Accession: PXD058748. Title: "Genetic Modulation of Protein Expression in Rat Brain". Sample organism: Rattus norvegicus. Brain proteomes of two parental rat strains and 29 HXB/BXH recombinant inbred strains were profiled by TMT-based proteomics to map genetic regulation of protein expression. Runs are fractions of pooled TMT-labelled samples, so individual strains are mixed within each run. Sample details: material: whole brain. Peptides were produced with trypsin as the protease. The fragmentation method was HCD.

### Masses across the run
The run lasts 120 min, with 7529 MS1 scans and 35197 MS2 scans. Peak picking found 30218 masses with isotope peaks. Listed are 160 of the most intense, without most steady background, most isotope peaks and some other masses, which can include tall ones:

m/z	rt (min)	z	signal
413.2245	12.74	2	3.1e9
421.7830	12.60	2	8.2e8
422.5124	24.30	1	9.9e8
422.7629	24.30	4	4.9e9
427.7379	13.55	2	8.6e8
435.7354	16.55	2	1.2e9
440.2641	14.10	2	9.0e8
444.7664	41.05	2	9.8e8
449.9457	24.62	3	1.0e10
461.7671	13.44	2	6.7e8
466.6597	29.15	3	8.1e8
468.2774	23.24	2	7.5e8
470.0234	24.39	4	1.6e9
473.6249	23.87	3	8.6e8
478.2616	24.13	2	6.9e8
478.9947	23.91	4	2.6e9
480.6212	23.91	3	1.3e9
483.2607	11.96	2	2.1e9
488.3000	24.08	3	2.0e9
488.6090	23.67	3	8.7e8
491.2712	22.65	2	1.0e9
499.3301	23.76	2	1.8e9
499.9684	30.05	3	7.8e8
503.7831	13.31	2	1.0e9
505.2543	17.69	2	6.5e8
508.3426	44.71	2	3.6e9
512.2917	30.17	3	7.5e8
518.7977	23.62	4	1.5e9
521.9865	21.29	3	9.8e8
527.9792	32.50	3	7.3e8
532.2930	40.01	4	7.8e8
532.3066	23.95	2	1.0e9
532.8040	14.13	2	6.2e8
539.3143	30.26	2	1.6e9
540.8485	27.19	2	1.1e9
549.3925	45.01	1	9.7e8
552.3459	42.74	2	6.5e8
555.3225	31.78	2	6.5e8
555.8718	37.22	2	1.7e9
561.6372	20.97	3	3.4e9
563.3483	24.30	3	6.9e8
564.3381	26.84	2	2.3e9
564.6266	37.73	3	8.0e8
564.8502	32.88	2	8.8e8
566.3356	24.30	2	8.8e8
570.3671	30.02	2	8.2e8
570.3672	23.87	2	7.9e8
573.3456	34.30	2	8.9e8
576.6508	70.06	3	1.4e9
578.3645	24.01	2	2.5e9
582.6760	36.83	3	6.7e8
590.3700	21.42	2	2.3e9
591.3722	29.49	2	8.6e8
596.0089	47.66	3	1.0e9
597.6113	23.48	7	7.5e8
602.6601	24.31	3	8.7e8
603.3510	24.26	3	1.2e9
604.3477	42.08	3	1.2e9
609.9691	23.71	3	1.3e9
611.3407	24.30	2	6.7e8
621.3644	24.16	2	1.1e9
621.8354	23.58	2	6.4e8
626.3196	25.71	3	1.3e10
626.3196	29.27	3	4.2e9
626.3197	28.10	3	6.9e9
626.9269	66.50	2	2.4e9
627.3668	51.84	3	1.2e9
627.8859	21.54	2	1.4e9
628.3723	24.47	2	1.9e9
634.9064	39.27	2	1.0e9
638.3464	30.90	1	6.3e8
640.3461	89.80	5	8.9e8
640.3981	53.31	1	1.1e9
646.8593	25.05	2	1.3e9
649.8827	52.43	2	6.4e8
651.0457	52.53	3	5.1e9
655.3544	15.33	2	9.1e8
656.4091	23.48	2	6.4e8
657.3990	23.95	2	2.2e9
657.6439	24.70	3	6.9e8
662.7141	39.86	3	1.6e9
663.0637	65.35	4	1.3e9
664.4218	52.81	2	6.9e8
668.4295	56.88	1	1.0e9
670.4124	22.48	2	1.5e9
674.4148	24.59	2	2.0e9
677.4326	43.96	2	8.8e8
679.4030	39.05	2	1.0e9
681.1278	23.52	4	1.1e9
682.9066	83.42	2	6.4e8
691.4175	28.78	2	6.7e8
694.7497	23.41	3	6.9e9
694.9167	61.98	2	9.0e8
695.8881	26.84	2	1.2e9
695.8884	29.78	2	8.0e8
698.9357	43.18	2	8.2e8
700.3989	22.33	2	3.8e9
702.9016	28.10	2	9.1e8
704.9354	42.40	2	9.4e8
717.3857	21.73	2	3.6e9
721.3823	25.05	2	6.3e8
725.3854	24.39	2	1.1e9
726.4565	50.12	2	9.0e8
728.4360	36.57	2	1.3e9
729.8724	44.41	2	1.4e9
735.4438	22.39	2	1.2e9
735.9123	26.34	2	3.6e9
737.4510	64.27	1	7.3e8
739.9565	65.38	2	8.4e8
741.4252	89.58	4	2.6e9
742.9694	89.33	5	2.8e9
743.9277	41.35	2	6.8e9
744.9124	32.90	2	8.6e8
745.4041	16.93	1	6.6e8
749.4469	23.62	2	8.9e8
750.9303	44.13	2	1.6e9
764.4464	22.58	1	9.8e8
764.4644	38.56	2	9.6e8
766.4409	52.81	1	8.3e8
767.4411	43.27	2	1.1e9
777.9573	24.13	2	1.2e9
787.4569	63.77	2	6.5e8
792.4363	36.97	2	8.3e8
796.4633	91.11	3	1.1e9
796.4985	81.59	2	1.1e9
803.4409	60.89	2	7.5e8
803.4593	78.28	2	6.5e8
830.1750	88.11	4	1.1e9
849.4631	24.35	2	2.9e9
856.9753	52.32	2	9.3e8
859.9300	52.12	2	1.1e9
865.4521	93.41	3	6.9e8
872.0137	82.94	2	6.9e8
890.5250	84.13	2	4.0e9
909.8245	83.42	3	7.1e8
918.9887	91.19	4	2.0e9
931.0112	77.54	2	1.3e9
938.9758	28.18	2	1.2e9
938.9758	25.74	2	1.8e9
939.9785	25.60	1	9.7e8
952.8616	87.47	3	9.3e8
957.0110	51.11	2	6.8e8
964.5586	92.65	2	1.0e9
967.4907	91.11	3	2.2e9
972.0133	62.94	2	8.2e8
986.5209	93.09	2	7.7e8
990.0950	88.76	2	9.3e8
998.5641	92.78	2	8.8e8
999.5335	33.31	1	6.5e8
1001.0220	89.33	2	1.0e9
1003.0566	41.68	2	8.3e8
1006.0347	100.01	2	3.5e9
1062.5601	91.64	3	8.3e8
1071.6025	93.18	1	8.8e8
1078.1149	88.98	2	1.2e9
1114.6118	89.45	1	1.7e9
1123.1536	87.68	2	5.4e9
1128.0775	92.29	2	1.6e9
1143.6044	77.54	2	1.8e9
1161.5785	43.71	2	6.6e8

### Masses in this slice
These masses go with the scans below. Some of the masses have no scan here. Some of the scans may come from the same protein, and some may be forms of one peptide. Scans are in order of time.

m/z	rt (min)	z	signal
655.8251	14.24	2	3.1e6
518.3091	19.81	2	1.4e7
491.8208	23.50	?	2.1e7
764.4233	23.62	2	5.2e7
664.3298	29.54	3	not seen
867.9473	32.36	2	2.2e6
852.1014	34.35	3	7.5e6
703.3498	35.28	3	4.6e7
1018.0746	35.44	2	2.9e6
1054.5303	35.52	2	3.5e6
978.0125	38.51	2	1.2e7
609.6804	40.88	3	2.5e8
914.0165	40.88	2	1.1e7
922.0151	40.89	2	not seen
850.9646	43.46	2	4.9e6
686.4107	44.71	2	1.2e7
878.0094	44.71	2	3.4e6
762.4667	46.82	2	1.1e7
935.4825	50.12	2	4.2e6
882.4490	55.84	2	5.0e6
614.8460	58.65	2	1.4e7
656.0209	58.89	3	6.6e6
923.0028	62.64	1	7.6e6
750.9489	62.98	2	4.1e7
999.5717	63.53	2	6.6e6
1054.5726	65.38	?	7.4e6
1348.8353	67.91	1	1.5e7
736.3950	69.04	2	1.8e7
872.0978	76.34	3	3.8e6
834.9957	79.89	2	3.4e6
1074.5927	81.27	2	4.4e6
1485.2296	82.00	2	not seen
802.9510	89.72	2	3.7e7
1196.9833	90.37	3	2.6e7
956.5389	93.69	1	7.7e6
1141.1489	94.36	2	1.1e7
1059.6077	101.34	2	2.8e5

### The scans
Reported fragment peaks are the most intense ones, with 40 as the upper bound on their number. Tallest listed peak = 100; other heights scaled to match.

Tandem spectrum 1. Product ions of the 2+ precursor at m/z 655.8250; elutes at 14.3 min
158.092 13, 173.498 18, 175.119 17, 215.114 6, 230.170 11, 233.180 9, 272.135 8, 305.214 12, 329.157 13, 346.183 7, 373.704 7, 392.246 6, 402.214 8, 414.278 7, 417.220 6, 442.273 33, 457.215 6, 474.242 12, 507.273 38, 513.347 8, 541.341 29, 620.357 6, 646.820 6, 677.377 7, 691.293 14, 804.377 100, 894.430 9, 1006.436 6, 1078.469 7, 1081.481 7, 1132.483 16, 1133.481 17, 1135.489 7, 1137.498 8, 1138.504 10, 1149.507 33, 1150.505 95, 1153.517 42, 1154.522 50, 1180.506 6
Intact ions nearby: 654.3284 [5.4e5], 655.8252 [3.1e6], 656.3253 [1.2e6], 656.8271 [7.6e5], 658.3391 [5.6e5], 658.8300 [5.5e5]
Interpretation: [+304.2071]-SDLGC[+57.0215]GAGGGR
Confidence: confident
Fragment ions:
  158.092 y1-NH3
  175.119 y1
  215.114 y2-NH3
  272.135 y3-NH3
  305.214 whole tag
  329.157 y4-NH3
  346.183 y4
  392.246 b1
  417.220 y5
  457.215 y6-NH3
  474.242 y6
  507.273 b2
  620.357 b3
  646.820 p-H2O²⁺
  677.377 b4
  691.293 y8
  804.377 y9
  894.430 b6

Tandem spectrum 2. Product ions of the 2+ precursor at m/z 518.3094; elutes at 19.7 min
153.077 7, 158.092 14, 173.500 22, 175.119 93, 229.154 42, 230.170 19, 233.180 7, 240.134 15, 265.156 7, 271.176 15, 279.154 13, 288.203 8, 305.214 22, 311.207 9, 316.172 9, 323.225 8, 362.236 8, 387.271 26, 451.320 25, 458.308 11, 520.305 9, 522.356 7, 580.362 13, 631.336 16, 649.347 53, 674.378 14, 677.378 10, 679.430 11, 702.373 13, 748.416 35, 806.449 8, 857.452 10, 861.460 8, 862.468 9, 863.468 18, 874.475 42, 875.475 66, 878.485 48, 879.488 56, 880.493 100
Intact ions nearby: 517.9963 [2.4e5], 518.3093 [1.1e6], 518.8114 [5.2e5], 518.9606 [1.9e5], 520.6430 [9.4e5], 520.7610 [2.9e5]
Interpretation: [+304.2071]-GDTAVLR
Confidence: fairly confident
Fragment ions:
  158.092 y1-NH3
  175.119 y1
  271.176 y2-NH3
  288.203 y2
  305.214 whole tag
  362.236 b1
  387.271 y3
  458.308 y4
  631.336 b4-H2O
  649.347 b4
  674.378 y6
  748.416 b5

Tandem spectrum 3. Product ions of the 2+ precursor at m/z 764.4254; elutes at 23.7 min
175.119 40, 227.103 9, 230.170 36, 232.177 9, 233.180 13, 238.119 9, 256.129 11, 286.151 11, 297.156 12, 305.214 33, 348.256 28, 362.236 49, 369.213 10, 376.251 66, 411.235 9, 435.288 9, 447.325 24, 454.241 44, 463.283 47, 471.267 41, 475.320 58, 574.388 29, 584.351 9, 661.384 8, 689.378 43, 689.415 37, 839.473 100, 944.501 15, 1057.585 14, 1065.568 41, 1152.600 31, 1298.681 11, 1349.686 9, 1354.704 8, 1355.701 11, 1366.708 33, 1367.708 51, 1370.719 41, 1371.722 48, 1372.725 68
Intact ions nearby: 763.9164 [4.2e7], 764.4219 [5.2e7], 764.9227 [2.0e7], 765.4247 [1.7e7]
Interpretation: [+304.2071]-ASPEPSALPAQR
Confidence: confident
Fragment ions:
  175.119 y1
  227.103 PE internal
  238.119 PSA-H2O internal
  256.129 PSA internal
  286.151 y2-NH3
  297.156 PAQ internal
  305.214 whole tag
  348.256 a1
  369.213 PSAL internal
  376.251 b1
  411.235 y8-H2O²⁺
  435.288 a2
  454.241 y4-NH3
  463.283 b2
  471.267 y4
  584.351 y5
  661.384 a4
  689.378 b4
  839.473 y8
  944.501 b7
  1057.585 b8
  1065.568 y10
  1152.600 y11

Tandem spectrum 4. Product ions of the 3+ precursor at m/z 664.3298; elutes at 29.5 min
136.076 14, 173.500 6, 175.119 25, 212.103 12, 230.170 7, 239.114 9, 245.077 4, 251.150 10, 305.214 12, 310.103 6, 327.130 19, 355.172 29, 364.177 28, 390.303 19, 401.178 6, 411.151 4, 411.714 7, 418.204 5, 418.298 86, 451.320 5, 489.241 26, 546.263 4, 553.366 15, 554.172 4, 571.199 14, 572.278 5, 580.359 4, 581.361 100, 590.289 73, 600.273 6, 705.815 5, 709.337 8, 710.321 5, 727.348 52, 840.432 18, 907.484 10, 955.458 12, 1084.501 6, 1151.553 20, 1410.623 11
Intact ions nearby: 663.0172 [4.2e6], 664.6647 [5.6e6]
Interpretation: [+304.2071]-LYPNDEDIHTANER
Confidence: confident
Fragment ions:
  136.076 Y immonium
  175.119 y1
  212.103 PN internal
  239.114 HT internal
  245.077 DE internal
  251.150 IH internal
  305.214 whole tag
  327.130 PND internal
  355.172 y6-H2O²⁺
  364.177 y6²⁺
  390.303 a1
  401.178 y3-NH3
  411.714 y7-H2O²⁺
  418.204 y3
  418.298 b1
  489.241 y4
  553.366 a2
  571.199 PNDED internal
  572.278 y5-H2O
  581.361 b2
  590.289 y5
  600.273 y10²⁺
  705.815 y12²⁺
  709.337 y6-H2O
  710.321 y6-NH3
  727.348 y6
  840.432 y7
  907.484 b5
  955.458 y8
  1084.501 y9
  1151.553 b7
  1410.623 y12

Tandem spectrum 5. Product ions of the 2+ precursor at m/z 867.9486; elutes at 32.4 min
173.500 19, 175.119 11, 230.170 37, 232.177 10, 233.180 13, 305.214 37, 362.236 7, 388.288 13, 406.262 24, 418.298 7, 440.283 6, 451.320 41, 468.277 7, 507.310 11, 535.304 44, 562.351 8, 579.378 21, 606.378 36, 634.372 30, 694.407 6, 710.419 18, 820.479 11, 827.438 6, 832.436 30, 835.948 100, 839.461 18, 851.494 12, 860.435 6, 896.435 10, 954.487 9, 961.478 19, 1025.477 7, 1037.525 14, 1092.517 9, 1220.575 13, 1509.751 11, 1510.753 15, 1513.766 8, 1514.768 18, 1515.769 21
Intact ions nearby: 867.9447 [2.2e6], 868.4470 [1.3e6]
Interpretation: [+304.2071]-TEVM[+15.9949]DEMQK[+304.2071]
Confidence: confident
Fragment ions:
  305.214 whole tag
  406.262 b1
  451.320 y1
  507.310 a2
  535.304 b2
  562.351 y2-NH3
  579.378 y2
  606.378 a3
  634.372 b3
  710.419 y3
  832.436 b5-CH4SO
  835.948 p-CH4SO²⁺
  839.461 y4
  896.435 b5
  954.487 y5
  961.478 b6-CH4SO
  1025.477 b6
  1037.525 y6-CH4SO
  1092.517 b7-CH4SO
  1220.575 b8-CH4SO

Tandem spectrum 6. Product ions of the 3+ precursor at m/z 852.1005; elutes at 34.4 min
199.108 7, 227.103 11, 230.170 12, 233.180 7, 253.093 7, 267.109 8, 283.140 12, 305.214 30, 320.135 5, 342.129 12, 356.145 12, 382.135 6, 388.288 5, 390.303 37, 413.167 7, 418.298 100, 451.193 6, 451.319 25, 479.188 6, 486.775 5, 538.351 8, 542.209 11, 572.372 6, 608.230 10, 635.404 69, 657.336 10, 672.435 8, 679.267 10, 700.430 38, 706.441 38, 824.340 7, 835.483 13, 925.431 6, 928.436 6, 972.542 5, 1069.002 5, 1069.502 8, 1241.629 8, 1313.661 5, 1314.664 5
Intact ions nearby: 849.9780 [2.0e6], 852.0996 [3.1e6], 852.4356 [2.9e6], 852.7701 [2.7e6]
Interpretation: [+304.2071]-LPGQPEEGEPEDHEAPSK[+304.2071]
Confidence: confident
Fragment ions:
  199.108 PE-CO internal
  227.103 PE internal
  253.093 DH internal
  267.109 HE internal
  283.140 PGQ internal
  305.214 whole tag
  342.129 PED internal
  356.145 PEE internal
  382.135 EDH internal
  390.303 a1
  413.167 PEEG internal
  418.298 b1
  451.319 y1
  479.188 PEDH internal
  486.775 y6²⁺
  538.351 y2
  542.209 PEEGE internal
  572.372 b3
  608.230 PEDHE internal
  635.404 y3
  657.336 y9²⁺
  672.435 a4
  679.267 PEDHEA internal
  700.430 b4
  706.441 y4
  835.483 y5
  972.542 y6
  1069.002 y17²⁺
  1069.502 y17²⁺ iso1
  1241.629 b9
  1313.661 y9
  1314.664 y9 iso1

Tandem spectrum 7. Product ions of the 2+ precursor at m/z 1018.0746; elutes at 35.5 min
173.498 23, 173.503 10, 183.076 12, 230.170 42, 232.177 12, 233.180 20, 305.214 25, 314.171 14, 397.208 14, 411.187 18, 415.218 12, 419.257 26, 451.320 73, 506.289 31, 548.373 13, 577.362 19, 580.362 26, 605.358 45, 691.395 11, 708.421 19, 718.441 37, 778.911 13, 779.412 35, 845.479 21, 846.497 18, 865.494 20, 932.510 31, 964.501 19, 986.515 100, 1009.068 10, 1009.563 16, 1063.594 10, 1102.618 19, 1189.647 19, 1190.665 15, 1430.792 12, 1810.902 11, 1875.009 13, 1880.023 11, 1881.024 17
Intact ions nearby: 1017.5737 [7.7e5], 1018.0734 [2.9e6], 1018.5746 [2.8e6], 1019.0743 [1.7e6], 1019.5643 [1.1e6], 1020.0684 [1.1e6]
Interpretation: [+304.2071]-NSVLQSGLSHQEK[+304.2071]
Confidence: confident
Fragment ions:
  305.214 whole tag
  419.257 b1
  451.320 y1
  506.289 b2
  577.362 a3
  580.362 y2
  605.358 b3
  691.395 y3-NH3
  708.421 y3
  718.441 b4
  845.479 y4
  846.497 b5
  932.510 y5
  1009.068 p-H2O²⁺
  1009.563 p-NH3²⁺
  1102.618 y7
  1189.647 y8
  1190.665 b9
  1430.792 y10

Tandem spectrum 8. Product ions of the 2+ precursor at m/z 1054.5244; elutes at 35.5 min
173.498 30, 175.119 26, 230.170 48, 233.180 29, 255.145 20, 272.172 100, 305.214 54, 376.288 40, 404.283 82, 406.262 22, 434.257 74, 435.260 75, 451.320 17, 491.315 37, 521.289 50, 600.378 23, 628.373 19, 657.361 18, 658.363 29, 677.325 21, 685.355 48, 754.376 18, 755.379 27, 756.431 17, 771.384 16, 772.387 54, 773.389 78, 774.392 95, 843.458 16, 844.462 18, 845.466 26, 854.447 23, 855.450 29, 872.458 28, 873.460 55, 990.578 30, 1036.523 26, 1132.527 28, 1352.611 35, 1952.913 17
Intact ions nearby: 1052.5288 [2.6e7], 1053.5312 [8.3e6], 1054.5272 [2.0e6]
Interpretation: [+304.2071]-VSHQGYGPATEFEEPR
Confidence: confident
Fragment ions:
  175.119 y1
  255.145 y2-NH3
  272.172 y2
  305.214 whole tag
  376.288 a1
  404.283 b1
  491.315 b2
  600.378 a3
  628.373 b3
  677.325 y5
  756.431 b4
  1132.527 y10
  1352.611 y12

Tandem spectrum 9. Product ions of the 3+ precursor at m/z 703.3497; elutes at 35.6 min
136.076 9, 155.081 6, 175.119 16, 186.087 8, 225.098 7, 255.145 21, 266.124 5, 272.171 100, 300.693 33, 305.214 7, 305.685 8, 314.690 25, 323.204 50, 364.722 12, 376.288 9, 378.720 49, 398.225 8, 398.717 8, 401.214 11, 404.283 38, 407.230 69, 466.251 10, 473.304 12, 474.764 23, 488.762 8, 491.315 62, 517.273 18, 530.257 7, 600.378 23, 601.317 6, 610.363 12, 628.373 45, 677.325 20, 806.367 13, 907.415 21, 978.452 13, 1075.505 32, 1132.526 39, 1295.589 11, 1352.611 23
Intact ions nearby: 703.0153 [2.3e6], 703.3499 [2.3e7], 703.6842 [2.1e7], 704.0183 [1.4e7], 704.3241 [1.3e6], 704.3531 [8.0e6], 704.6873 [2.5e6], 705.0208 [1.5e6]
The same neutral mass as scan 8, at another charge and at about the same time. Recurring here: scan 8's b1, b2, b3, y1, y2, y5, y10 and y12.
Interpretation: [+304.2071]-VSHQGYGPATEFEEPR
Confidence: confident
Fragment ions:
  136.076 Y immonium
  155.081 GP internal
  175.119 y1
  186.087 QG internal
  225.098 SH internal
  255.145 y2-NH3
  266.124 HQ internal
  272.171 y2
  305.214 whole tag
  305.685 b3-H2O²⁺
  314.690 b3²⁺
  376.288 a1
  378.720 b4²⁺
  398.225 b5-H2O²⁺
  398.717 b5-NH3²⁺
  401.214 y3
  404.283 b1
  407.230 b5²⁺
  473.304 b2-H2O
  488.762 b6²⁺
  491.315 b2
  517.273 b7²⁺
  530.257 y4
  600.378 a3
  601.317 b9²⁺
  610.363 b3-H2O
  628.373 b3
  677.325 y5
  806.367 y6
  907.415 y7
  978.452 y8
  1075.505 y9
  1132.526 y10
  1295.589 y11
  1352.611 y12

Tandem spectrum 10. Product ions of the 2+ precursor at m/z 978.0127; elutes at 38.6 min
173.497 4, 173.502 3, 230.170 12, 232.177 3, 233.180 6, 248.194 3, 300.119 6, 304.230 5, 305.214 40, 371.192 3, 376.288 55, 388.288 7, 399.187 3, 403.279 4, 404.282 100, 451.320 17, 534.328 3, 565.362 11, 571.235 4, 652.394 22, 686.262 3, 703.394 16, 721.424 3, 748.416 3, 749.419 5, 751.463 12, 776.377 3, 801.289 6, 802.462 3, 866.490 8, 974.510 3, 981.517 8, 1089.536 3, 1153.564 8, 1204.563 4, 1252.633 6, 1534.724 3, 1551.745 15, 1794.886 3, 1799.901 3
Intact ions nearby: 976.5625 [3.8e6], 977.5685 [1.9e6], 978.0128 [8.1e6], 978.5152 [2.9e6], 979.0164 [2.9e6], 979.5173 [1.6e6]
Interpretation: [+304.2071]-VPSDVGDDDVSNK[+304.2071]
Confidence: confident
Fragment ions:
  300.119 PSD internal
  305.214 whole tag
  376.288 a1
  399.187 PSDV internal
  404.282 b1
  451.320 y1
  565.362 y2
  571.235 PSDVGD internal
  652.394 y3
  703.394 b4
  751.463 y4
  776.377 y12²⁺
  802.462 b5
  866.490 y5
  974.510 b7
  981.517 y6
  1089.536 b8
  1153.564 y8
  1204.563 b9
  1252.633 y9
  1534.724 y12-NH3
  1551.745 y12

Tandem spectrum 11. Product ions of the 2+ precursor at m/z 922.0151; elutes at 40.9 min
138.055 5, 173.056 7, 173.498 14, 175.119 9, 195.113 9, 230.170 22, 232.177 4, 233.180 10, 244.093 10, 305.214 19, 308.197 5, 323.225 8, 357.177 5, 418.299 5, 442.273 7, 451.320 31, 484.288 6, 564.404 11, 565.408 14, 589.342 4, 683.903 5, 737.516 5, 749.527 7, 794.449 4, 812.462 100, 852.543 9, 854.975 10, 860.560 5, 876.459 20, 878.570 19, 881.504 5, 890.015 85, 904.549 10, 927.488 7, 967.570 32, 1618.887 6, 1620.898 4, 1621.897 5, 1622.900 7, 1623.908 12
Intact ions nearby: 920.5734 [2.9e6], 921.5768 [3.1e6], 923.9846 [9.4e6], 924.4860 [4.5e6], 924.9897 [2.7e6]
Interpretation: [+304.2071]-K[+304.2071]DDPM[+15.9949]LLSSGR
Confidence: fairly confident
Fragment ions:
  175.119 y1
  305.214 whole tag
  737.516 b1
  812.462 y8-CH4SO
  852.543 b2
  876.459 y8
  890.015 p-CH4SO²⁺
  927.488 y9-CH4SO
  967.570 b3

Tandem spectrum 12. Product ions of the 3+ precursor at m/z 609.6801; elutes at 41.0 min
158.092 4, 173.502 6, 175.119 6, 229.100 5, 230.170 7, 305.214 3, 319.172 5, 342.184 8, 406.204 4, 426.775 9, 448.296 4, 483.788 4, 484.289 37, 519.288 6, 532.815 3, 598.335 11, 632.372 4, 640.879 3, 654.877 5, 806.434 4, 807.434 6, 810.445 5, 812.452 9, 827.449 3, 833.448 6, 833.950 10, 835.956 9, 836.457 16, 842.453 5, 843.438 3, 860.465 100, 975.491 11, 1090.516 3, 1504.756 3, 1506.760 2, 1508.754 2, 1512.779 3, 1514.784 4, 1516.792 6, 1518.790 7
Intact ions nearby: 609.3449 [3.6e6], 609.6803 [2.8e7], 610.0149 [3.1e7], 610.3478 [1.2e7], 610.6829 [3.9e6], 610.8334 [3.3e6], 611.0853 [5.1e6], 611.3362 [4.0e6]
Interpretation: [+304.2071]-K[+304.2071]DDPMLLSSGR
Confidence: confident
Fragment ions:
  158.092 y1-NH3
  175.119 y1
  229.100 PM internal
  305.214 whole tag
  319.172 y3
  342.184 PML internal
  406.204 y4
  426.775 b2²⁺
  484.289 b3²⁺
  519.288 y5
  532.815 b4²⁺
  598.335 b5²⁺
  632.372 y6
  654.877 b6²⁺
  842.453 y8-H2O
  843.438 y8-NH3
  860.465 y8
  975.491 y9
  1090.516 y10

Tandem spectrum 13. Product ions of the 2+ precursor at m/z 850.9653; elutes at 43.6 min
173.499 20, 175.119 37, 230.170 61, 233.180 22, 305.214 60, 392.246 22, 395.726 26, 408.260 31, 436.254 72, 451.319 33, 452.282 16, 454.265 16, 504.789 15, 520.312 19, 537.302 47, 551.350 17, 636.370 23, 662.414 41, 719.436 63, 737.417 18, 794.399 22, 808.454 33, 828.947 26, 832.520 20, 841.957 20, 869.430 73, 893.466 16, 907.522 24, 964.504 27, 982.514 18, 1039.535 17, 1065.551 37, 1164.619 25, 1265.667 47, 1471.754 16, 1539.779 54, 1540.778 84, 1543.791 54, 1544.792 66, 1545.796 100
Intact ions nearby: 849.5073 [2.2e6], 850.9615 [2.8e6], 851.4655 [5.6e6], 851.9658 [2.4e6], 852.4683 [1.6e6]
Interpretation: [+304.2071]-MTVTAVTTTATSGR
Confidence: confident
Fragment ions:
  175.119 y1
  305.214 whole tag
  408.260 a1
  436.254 b1
  537.302 b2
  636.370 b3
  737.417 b4
  794.399 y8
  808.454 b5
  841.957 p-H2O²⁺
  893.466 y9
  907.522 b6
  964.504 y10
  1065.551 y11
  1164.619 y12
  1265.667 y13

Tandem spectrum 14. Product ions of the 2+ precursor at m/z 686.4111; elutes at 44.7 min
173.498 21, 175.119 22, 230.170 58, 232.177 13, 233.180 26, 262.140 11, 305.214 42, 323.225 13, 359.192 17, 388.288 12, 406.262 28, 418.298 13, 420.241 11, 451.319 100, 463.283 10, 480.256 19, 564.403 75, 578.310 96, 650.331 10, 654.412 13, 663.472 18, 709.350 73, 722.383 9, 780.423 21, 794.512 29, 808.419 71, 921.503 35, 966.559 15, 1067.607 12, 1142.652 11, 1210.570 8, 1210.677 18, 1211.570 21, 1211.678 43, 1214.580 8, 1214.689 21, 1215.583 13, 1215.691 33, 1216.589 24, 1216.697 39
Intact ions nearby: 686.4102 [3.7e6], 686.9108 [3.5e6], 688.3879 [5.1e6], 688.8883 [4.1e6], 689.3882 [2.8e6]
Interpretation: [+304.2071]-TGDMVLK[+304.2071]
Confidence: confident
Fragment ions:
  305.214 whole tag
  406.262 b1
  451.319 y1
  463.283 b2
  564.403 y2
  578.310 b3
  663.472 y3
  709.350 b4
  780.423 a5
  794.512 y4
  808.419 b5
  921.503 b6
  966.559 y6

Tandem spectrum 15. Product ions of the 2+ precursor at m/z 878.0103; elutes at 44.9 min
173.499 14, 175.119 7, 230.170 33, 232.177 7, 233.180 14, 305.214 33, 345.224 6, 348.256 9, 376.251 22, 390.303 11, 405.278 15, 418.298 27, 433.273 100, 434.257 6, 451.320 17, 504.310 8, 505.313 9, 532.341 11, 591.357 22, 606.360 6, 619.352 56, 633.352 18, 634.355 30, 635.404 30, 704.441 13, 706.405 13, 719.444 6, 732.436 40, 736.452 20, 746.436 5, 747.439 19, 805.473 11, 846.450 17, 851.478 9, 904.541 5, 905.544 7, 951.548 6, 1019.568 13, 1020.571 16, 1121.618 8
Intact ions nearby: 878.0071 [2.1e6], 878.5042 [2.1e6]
Interpretation: [+304.2071]-LNSSVVDTPSK[+304.2071]
Confidence: confident
Fragment ions:
  305.214 whole tag
  390.303 a1
  418.298 b1
  451.320 y1
  532.341 b2
  635.404 y3
  706.405 b4
  736.452 y4
  805.473 b5
  851.478 y5
  904.541 b6
  1019.568 b7
  1020.571 b7 iso1

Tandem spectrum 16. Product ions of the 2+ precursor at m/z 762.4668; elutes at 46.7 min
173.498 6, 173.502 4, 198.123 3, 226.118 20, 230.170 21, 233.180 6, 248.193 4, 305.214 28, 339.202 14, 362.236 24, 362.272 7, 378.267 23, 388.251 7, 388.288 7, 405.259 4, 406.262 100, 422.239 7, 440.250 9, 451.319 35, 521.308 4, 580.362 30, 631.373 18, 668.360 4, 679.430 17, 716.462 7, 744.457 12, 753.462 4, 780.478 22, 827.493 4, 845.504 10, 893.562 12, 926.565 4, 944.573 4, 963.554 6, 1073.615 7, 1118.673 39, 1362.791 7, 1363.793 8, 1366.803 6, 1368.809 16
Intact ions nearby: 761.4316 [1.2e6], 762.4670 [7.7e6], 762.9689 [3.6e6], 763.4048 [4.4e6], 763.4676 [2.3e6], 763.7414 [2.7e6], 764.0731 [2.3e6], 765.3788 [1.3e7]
Interpretation: [+304.2071]-TPQLTVEK[+304.2071]
Confidence: confident
Fragment ions:
  198.123 PQ-CO internal
  226.118 PQ internal
  305.214 whole tag
  339.202 PQL internal
  378.267 a1
  406.262 b1
  440.250 PQLT internal
  451.319 y1
  580.362 y2
  631.373 b3
  668.360 PQLTVE internal
  679.430 y3
  716.462 a4
  744.457 b4
  753.462 p-H2O²⁺
  780.478 y4
  827.493 b5-H2O
  845.504 b5
  893.562 y5
  926.565 b6-H2O
  944.573 b6
  1073.615 b7
  1118.673 y7

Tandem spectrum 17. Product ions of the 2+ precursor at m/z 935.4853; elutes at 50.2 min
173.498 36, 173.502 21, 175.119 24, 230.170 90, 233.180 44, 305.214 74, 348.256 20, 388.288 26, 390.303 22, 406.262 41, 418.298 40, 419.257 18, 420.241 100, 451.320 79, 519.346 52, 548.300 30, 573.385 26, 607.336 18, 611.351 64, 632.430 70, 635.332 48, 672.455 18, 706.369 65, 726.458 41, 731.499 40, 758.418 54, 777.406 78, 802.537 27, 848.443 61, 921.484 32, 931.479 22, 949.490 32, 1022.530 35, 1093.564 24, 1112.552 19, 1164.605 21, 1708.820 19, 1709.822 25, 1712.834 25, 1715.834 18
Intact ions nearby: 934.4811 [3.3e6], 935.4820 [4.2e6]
Interpretation: [+304.2071]-DQSAAATYFC[+57.0215]K[+304.2071]
Confidence: confident
Fragment ions:
  305.214 whole tag
  420.241 b1
  451.320 y1
  548.300 b2
  607.336 a3
  611.351 y2
  635.332 b3
  706.369 b4
  758.418 y3
  777.406 b5
  848.443 b6
  921.484 y4
  931.479 b7-H2O
  949.490 b7
  1022.530 y5
  1093.564 y6
  1112.552 b8
  1164.605 y7

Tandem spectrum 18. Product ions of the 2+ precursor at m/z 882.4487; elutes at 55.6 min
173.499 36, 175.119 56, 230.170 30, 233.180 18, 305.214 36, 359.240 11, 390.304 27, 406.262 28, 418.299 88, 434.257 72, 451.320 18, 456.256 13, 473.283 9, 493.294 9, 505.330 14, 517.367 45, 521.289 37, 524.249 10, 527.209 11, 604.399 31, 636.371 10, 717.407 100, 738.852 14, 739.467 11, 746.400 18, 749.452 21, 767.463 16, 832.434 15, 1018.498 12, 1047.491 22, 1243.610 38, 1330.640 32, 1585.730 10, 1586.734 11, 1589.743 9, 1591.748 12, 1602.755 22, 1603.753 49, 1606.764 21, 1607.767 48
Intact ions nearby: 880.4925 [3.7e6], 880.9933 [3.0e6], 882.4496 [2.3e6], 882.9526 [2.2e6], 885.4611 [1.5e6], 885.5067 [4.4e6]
Interpretation: [+304.2071]-ESPQGEDMLNAIR
Confidence: confident
Fragment ions:
  175.119 y1
  305.214 whole tag
  359.240 y3
  406.262 a1
  434.257 b1
  456.256 y4-NH3
  473.283 y4
  493.294 a2
  521.289 b2
  527.209 PQGED internal
  717.407 y6
  746.400 b4
  832.434 y7
  1018.498 y9
  1047.491 b7
  1243.610 y11
  1330.640 y12

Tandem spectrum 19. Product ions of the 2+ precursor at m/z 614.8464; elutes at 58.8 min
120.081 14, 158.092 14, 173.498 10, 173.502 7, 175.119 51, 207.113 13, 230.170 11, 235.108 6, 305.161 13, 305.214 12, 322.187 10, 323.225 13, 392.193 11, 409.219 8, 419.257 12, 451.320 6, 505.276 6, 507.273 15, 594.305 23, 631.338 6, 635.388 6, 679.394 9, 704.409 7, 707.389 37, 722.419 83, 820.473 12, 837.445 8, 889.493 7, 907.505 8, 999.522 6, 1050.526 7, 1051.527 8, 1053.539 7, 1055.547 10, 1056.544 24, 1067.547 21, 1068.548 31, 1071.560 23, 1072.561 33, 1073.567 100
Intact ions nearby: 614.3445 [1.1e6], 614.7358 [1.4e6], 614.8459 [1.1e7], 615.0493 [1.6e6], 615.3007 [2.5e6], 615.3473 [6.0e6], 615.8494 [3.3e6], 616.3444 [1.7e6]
Interpretation: [+304.2071]-SDSLLSFR
Confidence: confident
Fragment ions:
  120.081 F immonium
  158.092 y1-NH3
  175.119 y1
  207.113 SF-CO internal
  235.108 SF internal
  305.161 y2-NH3
  305.214 whole tag
  322.187 y2
  392.193 y3-NH3
  409.219 y3
  505.276 y4-NH3
  507.273 b2
  594.305 b3
  635.388 y5
  679.394 a4
  704.409 y6-H2O
  707.389 b4
  722.419 y6
  820.473 b5
  837.445 y7
  889.493 b6-H2O
  907.505 b6

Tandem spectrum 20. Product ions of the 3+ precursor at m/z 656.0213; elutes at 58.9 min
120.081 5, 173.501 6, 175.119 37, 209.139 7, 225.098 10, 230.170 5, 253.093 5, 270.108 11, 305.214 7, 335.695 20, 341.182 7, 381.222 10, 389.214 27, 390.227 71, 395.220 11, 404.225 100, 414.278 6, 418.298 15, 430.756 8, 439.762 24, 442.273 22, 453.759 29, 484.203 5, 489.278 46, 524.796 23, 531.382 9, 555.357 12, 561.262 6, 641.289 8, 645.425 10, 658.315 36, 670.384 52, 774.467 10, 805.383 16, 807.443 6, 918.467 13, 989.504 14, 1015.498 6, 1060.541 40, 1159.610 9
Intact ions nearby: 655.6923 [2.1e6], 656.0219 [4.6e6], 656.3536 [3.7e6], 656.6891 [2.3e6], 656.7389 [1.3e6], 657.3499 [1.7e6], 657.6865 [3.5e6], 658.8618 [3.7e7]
Interpretation: [+304.2071]-HLDHVAALFPGDVDR
Confidence: confident
Fragment ions:
  120.081 F immonium
  175.119 y1
  225.098 DH-CO internal
  253.093 DH internal
  270.108 PGD internal
  305.214 whole tag
  335.695 b3²⁺
  389.214 y3
  395.220 b4-H2O²⁺
  404.225 b4²⁺
  414.278 a1
  442.273 b1
  453.759 b5²⁺
  484.203 PGDVD internal
  489.278 b6²⁺
  524.796 b7²⁺
  555.357 b2
  561.262 y5
  641.289 y6-NH3
  658.315 y6
  670.384 b3
  805.383 y7
  807.443 b4
  918.467 y8
  989.504 y9
  1060.541 y10
  1159.610 y11

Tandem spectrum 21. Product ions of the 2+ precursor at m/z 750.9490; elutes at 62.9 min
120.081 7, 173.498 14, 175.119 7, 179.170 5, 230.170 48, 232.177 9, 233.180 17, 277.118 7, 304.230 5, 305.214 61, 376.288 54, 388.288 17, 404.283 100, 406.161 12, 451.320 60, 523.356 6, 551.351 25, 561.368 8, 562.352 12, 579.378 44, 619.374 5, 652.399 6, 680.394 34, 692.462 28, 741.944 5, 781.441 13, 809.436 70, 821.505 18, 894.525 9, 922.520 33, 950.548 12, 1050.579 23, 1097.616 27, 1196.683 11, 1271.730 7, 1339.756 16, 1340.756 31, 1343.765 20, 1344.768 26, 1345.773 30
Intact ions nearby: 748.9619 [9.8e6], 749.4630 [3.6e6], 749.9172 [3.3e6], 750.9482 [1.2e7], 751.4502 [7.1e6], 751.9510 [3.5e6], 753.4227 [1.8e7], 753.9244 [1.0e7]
Interpretation: [+304.2071]-VFEEIQK[+304.2071]
Confidence: confident
Fragment ions:
  120.081 F immonium
  277.118 FE internal
  305.214 whole tag
  376.288 a1
  404.283 b1
  406.161 FEE internal
  451.320 y1
  523.356 a2
  551.351 b2
  561.368 y2-H2O
  562.352 y2-NH3
  579.378 y2
  652.399 a3
  680.394 b3
  692.462 y3
  741.944 p-H2O²⁺
  781.441 a4
  809.436 b4
  821.505 y4
  894.525 a5
  922.520 b5
  950.548 y5
  1050.579 b6
  1097.616 y6

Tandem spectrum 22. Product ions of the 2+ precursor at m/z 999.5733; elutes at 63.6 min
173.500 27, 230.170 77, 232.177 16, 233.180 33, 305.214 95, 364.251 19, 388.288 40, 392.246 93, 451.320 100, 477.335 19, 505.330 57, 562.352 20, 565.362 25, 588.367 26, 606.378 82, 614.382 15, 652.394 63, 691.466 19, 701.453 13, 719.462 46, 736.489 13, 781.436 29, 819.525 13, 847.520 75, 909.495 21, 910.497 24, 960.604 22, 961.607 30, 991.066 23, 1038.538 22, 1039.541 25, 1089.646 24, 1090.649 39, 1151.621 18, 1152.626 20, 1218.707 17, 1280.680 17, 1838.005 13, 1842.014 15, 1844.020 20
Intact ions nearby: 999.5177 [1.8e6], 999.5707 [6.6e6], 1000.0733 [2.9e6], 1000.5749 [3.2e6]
Interpretation: [+304.2071]-SLTLQLEQESNK[+304.2071]
Confidence: confident
Fragment ions:
  305.214 whole tag
  364.251 a1
  392.246 b1
  451.320 y1
  477.335 a2
  505.330 b2
  565.362 y2
  588.367 b3-H2O
  606.378 b3
  652.394 y3
  691.466 a4
  701.453 b4-H2O
  719.462 b4
  781.436 y4
  819.525 a5
  847.520 b5
  909.495 y5
  910.497 y5 iso1
  960.604 b6
  991.066 p-NH3²⁺
  1038.538 y6
  1039.541 y6 iso1
  1089.646 b7
  1151.621 y7
  1152.626 y7 iso1

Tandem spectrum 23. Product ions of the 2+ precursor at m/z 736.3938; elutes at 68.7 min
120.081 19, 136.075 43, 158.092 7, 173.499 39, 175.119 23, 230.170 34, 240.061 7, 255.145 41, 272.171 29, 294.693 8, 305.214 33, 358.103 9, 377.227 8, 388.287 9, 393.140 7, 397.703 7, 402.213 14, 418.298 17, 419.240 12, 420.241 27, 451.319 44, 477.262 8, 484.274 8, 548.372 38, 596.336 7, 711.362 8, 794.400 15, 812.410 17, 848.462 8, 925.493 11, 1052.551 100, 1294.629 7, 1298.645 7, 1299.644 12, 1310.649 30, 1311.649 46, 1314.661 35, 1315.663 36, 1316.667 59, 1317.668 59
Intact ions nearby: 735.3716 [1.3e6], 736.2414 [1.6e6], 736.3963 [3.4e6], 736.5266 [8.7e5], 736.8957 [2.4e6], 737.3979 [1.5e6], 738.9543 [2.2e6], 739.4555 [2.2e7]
Interpretation: [+304.2071]-DGFSTLQFPR
Confidence: confident
Fragment ions:
  120.081 F immonium
  158.092 y1-NH3
  175.119 y1
  255.145 y2-NH3
  272.171 y2
  305.214 whole tag
  402.213 y3-NH3
  419.240 y3
  420.241 b1
  477.262 b2
  596.336 a3
  711.362 b4
  794.400 b5-H2O
  812.410 b5
  848.462 y7
  925.493 b6
  1052.551 y9

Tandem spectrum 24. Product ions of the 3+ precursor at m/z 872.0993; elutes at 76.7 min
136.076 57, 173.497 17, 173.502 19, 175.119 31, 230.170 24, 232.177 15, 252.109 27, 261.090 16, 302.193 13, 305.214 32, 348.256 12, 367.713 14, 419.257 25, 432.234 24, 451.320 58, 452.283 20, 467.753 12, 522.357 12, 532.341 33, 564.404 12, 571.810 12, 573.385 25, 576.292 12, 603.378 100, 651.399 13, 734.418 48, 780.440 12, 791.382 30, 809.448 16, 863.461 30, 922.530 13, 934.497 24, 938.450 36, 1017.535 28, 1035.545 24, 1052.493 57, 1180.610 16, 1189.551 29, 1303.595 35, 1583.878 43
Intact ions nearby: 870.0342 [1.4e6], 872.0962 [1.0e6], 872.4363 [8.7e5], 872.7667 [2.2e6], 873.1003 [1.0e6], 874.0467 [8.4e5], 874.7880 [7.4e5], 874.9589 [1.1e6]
Interpretation: [+304.2071]-NLAMEATYINHNFSQQC[+57.0215]LR
Confidence: confident
Fragment ions:
  136.076 Y immonium
  175.119 y1
  252.109 NH internal
  261.090 ME internal
  305.214 whole tag
  419.257 b1
  532.341 b2
  576.292 y4
  603.378 b3
  734.418 b4
  791.382 y6
  863.461 b5
  934.497 b6
  938.450 y7
  1017.535 b7-H2O
  1035.545 b7
  1052.493 y8
  1189.551 y9
  1303.595 y10

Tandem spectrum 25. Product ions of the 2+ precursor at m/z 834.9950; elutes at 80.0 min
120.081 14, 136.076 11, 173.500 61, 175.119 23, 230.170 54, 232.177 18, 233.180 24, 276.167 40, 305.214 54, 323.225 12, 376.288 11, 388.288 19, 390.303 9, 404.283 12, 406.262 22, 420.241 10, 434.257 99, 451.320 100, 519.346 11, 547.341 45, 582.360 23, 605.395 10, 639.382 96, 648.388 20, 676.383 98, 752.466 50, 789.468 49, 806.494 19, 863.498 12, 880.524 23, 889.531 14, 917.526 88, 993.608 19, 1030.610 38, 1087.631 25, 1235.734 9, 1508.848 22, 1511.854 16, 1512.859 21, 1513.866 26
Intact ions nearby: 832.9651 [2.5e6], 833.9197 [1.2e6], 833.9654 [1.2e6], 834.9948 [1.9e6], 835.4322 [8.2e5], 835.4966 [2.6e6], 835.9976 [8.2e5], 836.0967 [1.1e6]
Interpretation: [+304.2071]-ELELQIGMK[+304.2071]
Confidence: confident
Fragment ions:
  305.214 whole tag
  406.262 a1
  434.257 b1
  451.320 y1
  519.346 a2
  547.341 b2
  582.360 y2
  639.382 y3
  648.388 a3
  676.383 b3
  752.466 y4
  789.468 b4
  863.498 y5-NH3
  880.524 y5
  889.531 a5
  917.526 b5
  993.608 y6
  1030.610 b6
  1087.631 b7
  1235.734 y8

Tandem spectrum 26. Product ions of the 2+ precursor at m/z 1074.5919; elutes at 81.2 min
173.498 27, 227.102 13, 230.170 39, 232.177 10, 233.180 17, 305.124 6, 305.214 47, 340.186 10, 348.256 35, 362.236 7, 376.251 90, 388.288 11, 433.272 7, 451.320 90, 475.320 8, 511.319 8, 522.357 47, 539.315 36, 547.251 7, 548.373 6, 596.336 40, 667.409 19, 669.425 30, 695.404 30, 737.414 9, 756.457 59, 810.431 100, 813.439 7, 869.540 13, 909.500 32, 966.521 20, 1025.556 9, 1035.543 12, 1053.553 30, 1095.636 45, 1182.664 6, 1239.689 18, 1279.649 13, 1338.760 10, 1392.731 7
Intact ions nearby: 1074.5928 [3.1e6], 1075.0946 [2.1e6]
Interpretation: [+304.2071]-AYGVDVGSPEISFAK[+304.2071]
Confidence: confident
Fragment ions:
  227.102 PE internal
  305.214 whole tag
  340.186 PEI internal
  348.256 a1
  376.251 b1
  451.320 y1
  511.319 a2
  522.357 y2
  539.315 b2
  596.336 b3
  667.409 a4
  669.425 y3
  695.404 b4
  756.457 y4
  810.431 b5
  869.540 y5
  909.500 b6
  966.521 b7
  1025.556 a8
  1035.543 b8-H2O
  1053.553 b8
  1095.636 y7
  1182.664 y8
  1239.689 y9
  1279.649 b10
  1338.760 y10
  1392.731 b11

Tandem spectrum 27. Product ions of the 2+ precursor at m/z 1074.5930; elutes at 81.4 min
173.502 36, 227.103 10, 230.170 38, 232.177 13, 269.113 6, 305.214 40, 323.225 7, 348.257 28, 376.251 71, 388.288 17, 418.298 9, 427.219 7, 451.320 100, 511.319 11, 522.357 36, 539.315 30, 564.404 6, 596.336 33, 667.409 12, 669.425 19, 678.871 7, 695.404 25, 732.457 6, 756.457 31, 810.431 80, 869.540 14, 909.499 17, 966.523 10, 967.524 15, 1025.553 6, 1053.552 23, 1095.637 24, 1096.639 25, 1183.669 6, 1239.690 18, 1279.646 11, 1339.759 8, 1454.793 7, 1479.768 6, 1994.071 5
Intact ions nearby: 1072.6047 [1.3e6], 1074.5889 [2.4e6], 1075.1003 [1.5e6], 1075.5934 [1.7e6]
Same precursor as scan 26 and at about the same time. Recurring here: scan 26's b10, y1, y2, y3, y4, y5, y7 and y9.
Interpretation: [+304.2071]-AYGVDVGSPEISFAK[+304.2071]
Confidence: confident
Fragment ions:
  227.103 PE internal
  305.214 whole tag
  348.257 a1
  376.251 b1
  427.219 SPEI internal
  451.320 y1
  511.319 a2
  522.357 y2
  539.315 b2
  596.336 b3
  667.409 a4
  669.425 y3
  695.404 b4
  756.457 y4
  810.431 b5
  869.540 y5
  909.499 b6
  966.523 b7
  1025.553 a8
  1053.552 b8
  1095.637 y7
  1096.639 y7 iso1
  1239.690 y9
  1279.646 b10
  1479.768 b12

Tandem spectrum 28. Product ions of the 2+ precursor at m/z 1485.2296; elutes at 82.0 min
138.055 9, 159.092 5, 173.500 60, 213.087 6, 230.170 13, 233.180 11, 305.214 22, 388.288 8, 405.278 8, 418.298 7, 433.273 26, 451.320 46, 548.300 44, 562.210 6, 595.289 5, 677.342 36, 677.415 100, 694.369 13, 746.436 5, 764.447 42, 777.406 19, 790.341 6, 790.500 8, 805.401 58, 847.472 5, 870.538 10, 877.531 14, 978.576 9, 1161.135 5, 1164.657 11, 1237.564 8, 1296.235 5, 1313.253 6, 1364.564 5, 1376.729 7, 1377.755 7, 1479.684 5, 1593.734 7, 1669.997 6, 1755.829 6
Interpretation: [+304.2071]-QDEQPGYDELNPDWTLSPEK[+304.2071]
Confidence: confident
Fragment ions:
  159.092 W immonium
  213.087 PD internal
  305.214 whole tag
  405.278 a1
  433.273 b1
  451.320 y1
  548.300 b2
  562.210 PGYDE internal
  677.342 b3
  677.415 y3
  746.436 y4-H2O
  764.447 y4
  777.406 a4
  805.401 b4
  877.531 y5
  978.576 y6
  1164.657 y7
  1237.564 b8
  1376.729 y9
  1479.684 b10
  1593.734 b11

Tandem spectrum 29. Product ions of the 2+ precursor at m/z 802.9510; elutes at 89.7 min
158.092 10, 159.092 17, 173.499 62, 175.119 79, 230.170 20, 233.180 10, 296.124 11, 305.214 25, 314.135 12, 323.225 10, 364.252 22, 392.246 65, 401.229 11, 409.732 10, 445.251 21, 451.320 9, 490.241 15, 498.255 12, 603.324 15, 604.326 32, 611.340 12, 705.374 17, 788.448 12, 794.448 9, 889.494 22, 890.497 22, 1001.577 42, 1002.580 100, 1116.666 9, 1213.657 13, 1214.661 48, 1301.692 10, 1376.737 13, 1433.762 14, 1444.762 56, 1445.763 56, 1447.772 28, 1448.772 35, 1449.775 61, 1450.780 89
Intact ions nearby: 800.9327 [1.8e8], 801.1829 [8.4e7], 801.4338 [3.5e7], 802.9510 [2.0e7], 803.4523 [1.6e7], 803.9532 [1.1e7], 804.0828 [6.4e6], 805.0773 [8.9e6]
Interpretation: [+304.2071]-SPDTIALIWER
Confidence: confident
Fragment ions:
  158.092 y1-NH3
  159.092 W immonium
  175.119 y1
  296.124 PDT-H2O internal
  305.214 whole tag
  314.135 PDT internal
  364.252 a1
  392.246 b1
  490.241 y3
  498.255 PDTIA internal
  603.324 y4
  604.326 b3
  611.340 PDTIAL internal
  705.374 b4
  889.494 b6
  890.497 b6 iso1
  1001.577 y8
  1002.580 b7
  1213.657 y10

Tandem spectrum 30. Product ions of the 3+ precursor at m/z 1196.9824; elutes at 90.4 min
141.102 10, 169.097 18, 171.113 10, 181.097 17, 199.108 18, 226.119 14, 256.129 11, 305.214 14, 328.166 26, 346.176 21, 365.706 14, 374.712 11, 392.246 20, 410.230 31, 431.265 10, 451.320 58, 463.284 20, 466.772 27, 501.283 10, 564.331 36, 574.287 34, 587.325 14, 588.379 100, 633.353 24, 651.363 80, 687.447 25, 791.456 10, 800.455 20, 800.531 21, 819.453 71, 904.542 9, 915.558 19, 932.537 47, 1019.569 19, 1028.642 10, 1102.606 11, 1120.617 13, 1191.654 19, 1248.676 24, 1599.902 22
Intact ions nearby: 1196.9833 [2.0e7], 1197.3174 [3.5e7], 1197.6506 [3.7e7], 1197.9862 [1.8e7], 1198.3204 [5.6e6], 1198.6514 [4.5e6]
Interpretation: [+304.2071]-SATSPALSTAGPAPTFIDPASSTQLDLVHK[+304.2071]
Confidence: confident
Fragment ions:
  141.102 PA-CO internal
  169.097 PA internal
  171.113 PT-CO internal
  181.097 PT-H2O internal
  199.108 PT internal
  226.119 AGP internal
  256.129 SPA internal
  305.214 whole tag
  328.166 PTF-H2O internal
  346.176 PTF internal
  392.246 b1
  451.320 y1
  463.284 b2
  564.331 b3
  574.287 PTFID internal
  588.379 y2
  633.353 b4-H2O
  651.363 b4
  687.447 y3
  791.456 y12-H2O²⁺
  800.455 y12²⁺
  800.531 y4
  819.453 b6
  904.542 a7
  915.558 y5
  932.537 b7
  1019.569 b8
  1028.642 y6
  1102.606 b9-H2O
  1120.617 b9
  1191.654 b10
  1248.676 b11
  1599.902 y12

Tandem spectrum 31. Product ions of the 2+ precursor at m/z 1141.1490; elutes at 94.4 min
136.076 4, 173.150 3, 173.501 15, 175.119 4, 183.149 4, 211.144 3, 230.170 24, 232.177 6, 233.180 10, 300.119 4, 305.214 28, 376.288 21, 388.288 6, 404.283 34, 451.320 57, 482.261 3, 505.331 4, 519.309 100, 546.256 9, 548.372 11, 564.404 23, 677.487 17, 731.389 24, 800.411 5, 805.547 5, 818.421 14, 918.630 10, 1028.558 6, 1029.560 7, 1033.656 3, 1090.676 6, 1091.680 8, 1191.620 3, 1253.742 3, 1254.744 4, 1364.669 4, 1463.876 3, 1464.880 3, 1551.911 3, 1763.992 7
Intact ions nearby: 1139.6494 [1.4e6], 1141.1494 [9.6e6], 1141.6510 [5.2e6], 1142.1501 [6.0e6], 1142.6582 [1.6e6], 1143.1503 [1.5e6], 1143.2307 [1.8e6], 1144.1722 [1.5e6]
Interpretation: [+304.2071]-VDPDSPLYGDLQLLK[+304.2071]
Confidence: confident
Fragment ions:
  136.076 Y immonium
  183.149 PL-CO internal
  211.144 PL internal
  300.119 PDS internal
  305.214 whole tag
  376.288 a1
  404.283 b1
  451.320 y1
  519.309 b2
  546.256 PLYGD internal
  564.404 y2
  677.487 y3
  731.389 b4
  800.411 b5-H2O
  805.547 y4
  818.421 b5
  918.630 y5
  1028.558 b7
  1029.560 b7 iso1
  1033.656 y6
  1090.676 y7
  1091.680 y7 iso1
  1191.620 b8
  1253.742 y8
  1254.744 y8 iso1
  1463.876 y10
  1464.880 y10 iso1

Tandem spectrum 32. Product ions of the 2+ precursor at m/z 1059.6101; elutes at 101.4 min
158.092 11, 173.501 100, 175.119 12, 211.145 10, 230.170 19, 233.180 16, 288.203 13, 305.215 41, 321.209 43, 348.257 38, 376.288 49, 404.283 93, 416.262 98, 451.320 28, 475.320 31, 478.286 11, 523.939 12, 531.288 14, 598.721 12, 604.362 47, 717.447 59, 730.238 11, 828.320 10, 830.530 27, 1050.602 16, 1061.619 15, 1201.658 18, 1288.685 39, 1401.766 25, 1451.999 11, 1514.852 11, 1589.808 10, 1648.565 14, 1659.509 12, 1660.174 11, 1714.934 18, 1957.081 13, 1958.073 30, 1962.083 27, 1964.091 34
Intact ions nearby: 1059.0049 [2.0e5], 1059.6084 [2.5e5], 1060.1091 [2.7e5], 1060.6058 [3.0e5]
Interpretation: [+304.2071]-VAELLSSGLQTAIDQIR
Confidence: confident
Fragment ions:
  158.092 y1-NH3
  175.119 y1
  288.203 y2
  305.215 whole tag
  376.288 a1
  404.283 b1
  416.262 y3
  475.320 b2
  531.288 y4
  604.362 b3
  717.447 b4
  830.530 b5
  1050.602 p-H2O²⁺
  1061.619 b8
  1201.658 y11
  1288.685 y12
  1401.766 y13
  1514.852 y14
  1714.934 y16

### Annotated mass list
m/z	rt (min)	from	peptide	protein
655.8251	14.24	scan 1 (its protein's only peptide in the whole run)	[+304.2071]-SDLGC[+57.0215]GAGGGR	C5 (rests on one peptide)
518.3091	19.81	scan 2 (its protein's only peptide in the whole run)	[+304.2071]-GDTAVLR	Negr1 (rests on one peptide)
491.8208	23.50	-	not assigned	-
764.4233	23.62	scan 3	[+304.2071]-ASPEPSALPAQR	Pitpnm1
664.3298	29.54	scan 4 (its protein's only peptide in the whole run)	[+304.2071]-LYPNDEDIHTANER	Asl (rests on one peptide)
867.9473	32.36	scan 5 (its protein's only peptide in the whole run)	[+304.2071]-TEVM[+15.9949]DEMQK[+304.2071]	Sik3 (rests on one peptide)
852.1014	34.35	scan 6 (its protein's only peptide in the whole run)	[+304.2071]-LPGQPEEGEPEDHEAPSK[+304.2071]	Lyar (rests on one peptide)
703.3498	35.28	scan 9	[+304.2071]-VSHQGYGPATEFEEPR	Lrpap1
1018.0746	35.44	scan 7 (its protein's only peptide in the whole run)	[+304.2071]-NSVLQSGLSHQEK[+304.2071]	Ampd3 (rests on one peptide)
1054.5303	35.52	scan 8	[+304.2071]-VSHQGYGPATEFEEPR	Lrpap1
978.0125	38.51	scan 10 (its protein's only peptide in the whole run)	[+304.2071]-VPSDVGDDDVSNK[+304.2071]	Sdc4 (rests on one peptide)
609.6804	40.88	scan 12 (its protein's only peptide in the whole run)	[+304.2071]-K[+304.2071]DDPMLLSSGR	Pcmt1 (rests on one peptide)
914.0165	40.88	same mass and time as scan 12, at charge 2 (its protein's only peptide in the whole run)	[+304.2071]-K[+304.2071]DDPMLLSSGR	Pcmt1 (rests on one peptide)
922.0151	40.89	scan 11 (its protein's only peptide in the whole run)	[+304.2071]-K[+304.2071]DDPM[+15.9949]LLSSGR	Pcmt1 (rests on one peptide)
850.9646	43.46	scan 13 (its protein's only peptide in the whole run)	[+304.2071]-MTVTAVTTTATSGR	Hdgfl2 (rests on one peptide)
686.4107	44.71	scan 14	[+304.2071]-TGDMVLK[+304.2071]	Vcam1
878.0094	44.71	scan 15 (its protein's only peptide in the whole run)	[+304.2071]-LNSSVVDTPSK[+304.2071]	Usp31 (rests on one peptide)
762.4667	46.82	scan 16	[+304.2071]-TPQLTVEK[+304.2071]	Nbas
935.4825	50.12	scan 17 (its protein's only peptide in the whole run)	[+304.2071]-DQSAAATYFC[+57.0215]K[+304.2071]	Pafah2 (rests on one peptide)
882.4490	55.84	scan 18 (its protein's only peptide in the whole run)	[+304.2071]-ESPQGEDMLNAIR	Mtss1 (rests on one peptide)
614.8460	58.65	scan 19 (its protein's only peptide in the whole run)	[+304.2071]-SDSLLSFR	Cdc42ep1 (rests on one peptide)
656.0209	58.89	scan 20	[+304.2071]-HLDHVAALFPGDVDR	Pygb
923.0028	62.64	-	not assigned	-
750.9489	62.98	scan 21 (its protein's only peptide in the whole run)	[+304.2071]-VFEEIQK[+304.2071]	Nrdc (rests on one peptide)
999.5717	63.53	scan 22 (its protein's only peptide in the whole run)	[+304.2071]-SLTLQLEQESNK[+304.2071]	Rock1 (rests on one peptide)
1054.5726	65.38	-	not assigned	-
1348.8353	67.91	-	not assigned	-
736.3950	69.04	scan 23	[+304.2071]-DGFSTLQFPR	Dlgap4
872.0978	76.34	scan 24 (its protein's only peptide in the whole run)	[+304.2071]-NLAMEATYINHNFSQQC[+57.0215]LR	Eif3d (rests on one peptide)
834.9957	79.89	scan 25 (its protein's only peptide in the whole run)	[+304.2071]-ELELQIGMK[+304.2071]	Rufy1 (rests on one peptide)
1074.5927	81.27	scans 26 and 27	[+304.2071]-AYGVDVGSPEISFAK[+304.2071]	Fryl
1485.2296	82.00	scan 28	[+304.2071]-QDEQPGYDELNPDWTLSPEK[+304.2071]	Nbas
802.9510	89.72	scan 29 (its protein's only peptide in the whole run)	[+304.2071]-SPDTIALIWER	Acss1 (rests on one peptide)
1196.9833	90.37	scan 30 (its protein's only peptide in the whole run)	[+304.2071]-SATSPALSTAGPAPTFIDPASSTQLDLVHK[+304.2071]	Ripor1 (rests on one peptide)
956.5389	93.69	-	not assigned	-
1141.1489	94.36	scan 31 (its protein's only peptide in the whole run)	[+304.2071]-VDPDSPLYGDLQLLK[+304.2071]	Ube2q2l (rests on one peptide)
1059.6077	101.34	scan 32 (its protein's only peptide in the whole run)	[+304.2071]-VAELLSSGLQTAIDQIR	Ulk1 (rests on one peptide)

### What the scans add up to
- Scans 16 and 28: 2 peptides of NBAS subunit of NRZ tethering complex (Nbas, F1M0U5). These scans cover residues 392-411 and 868-875 of its 2393 residues.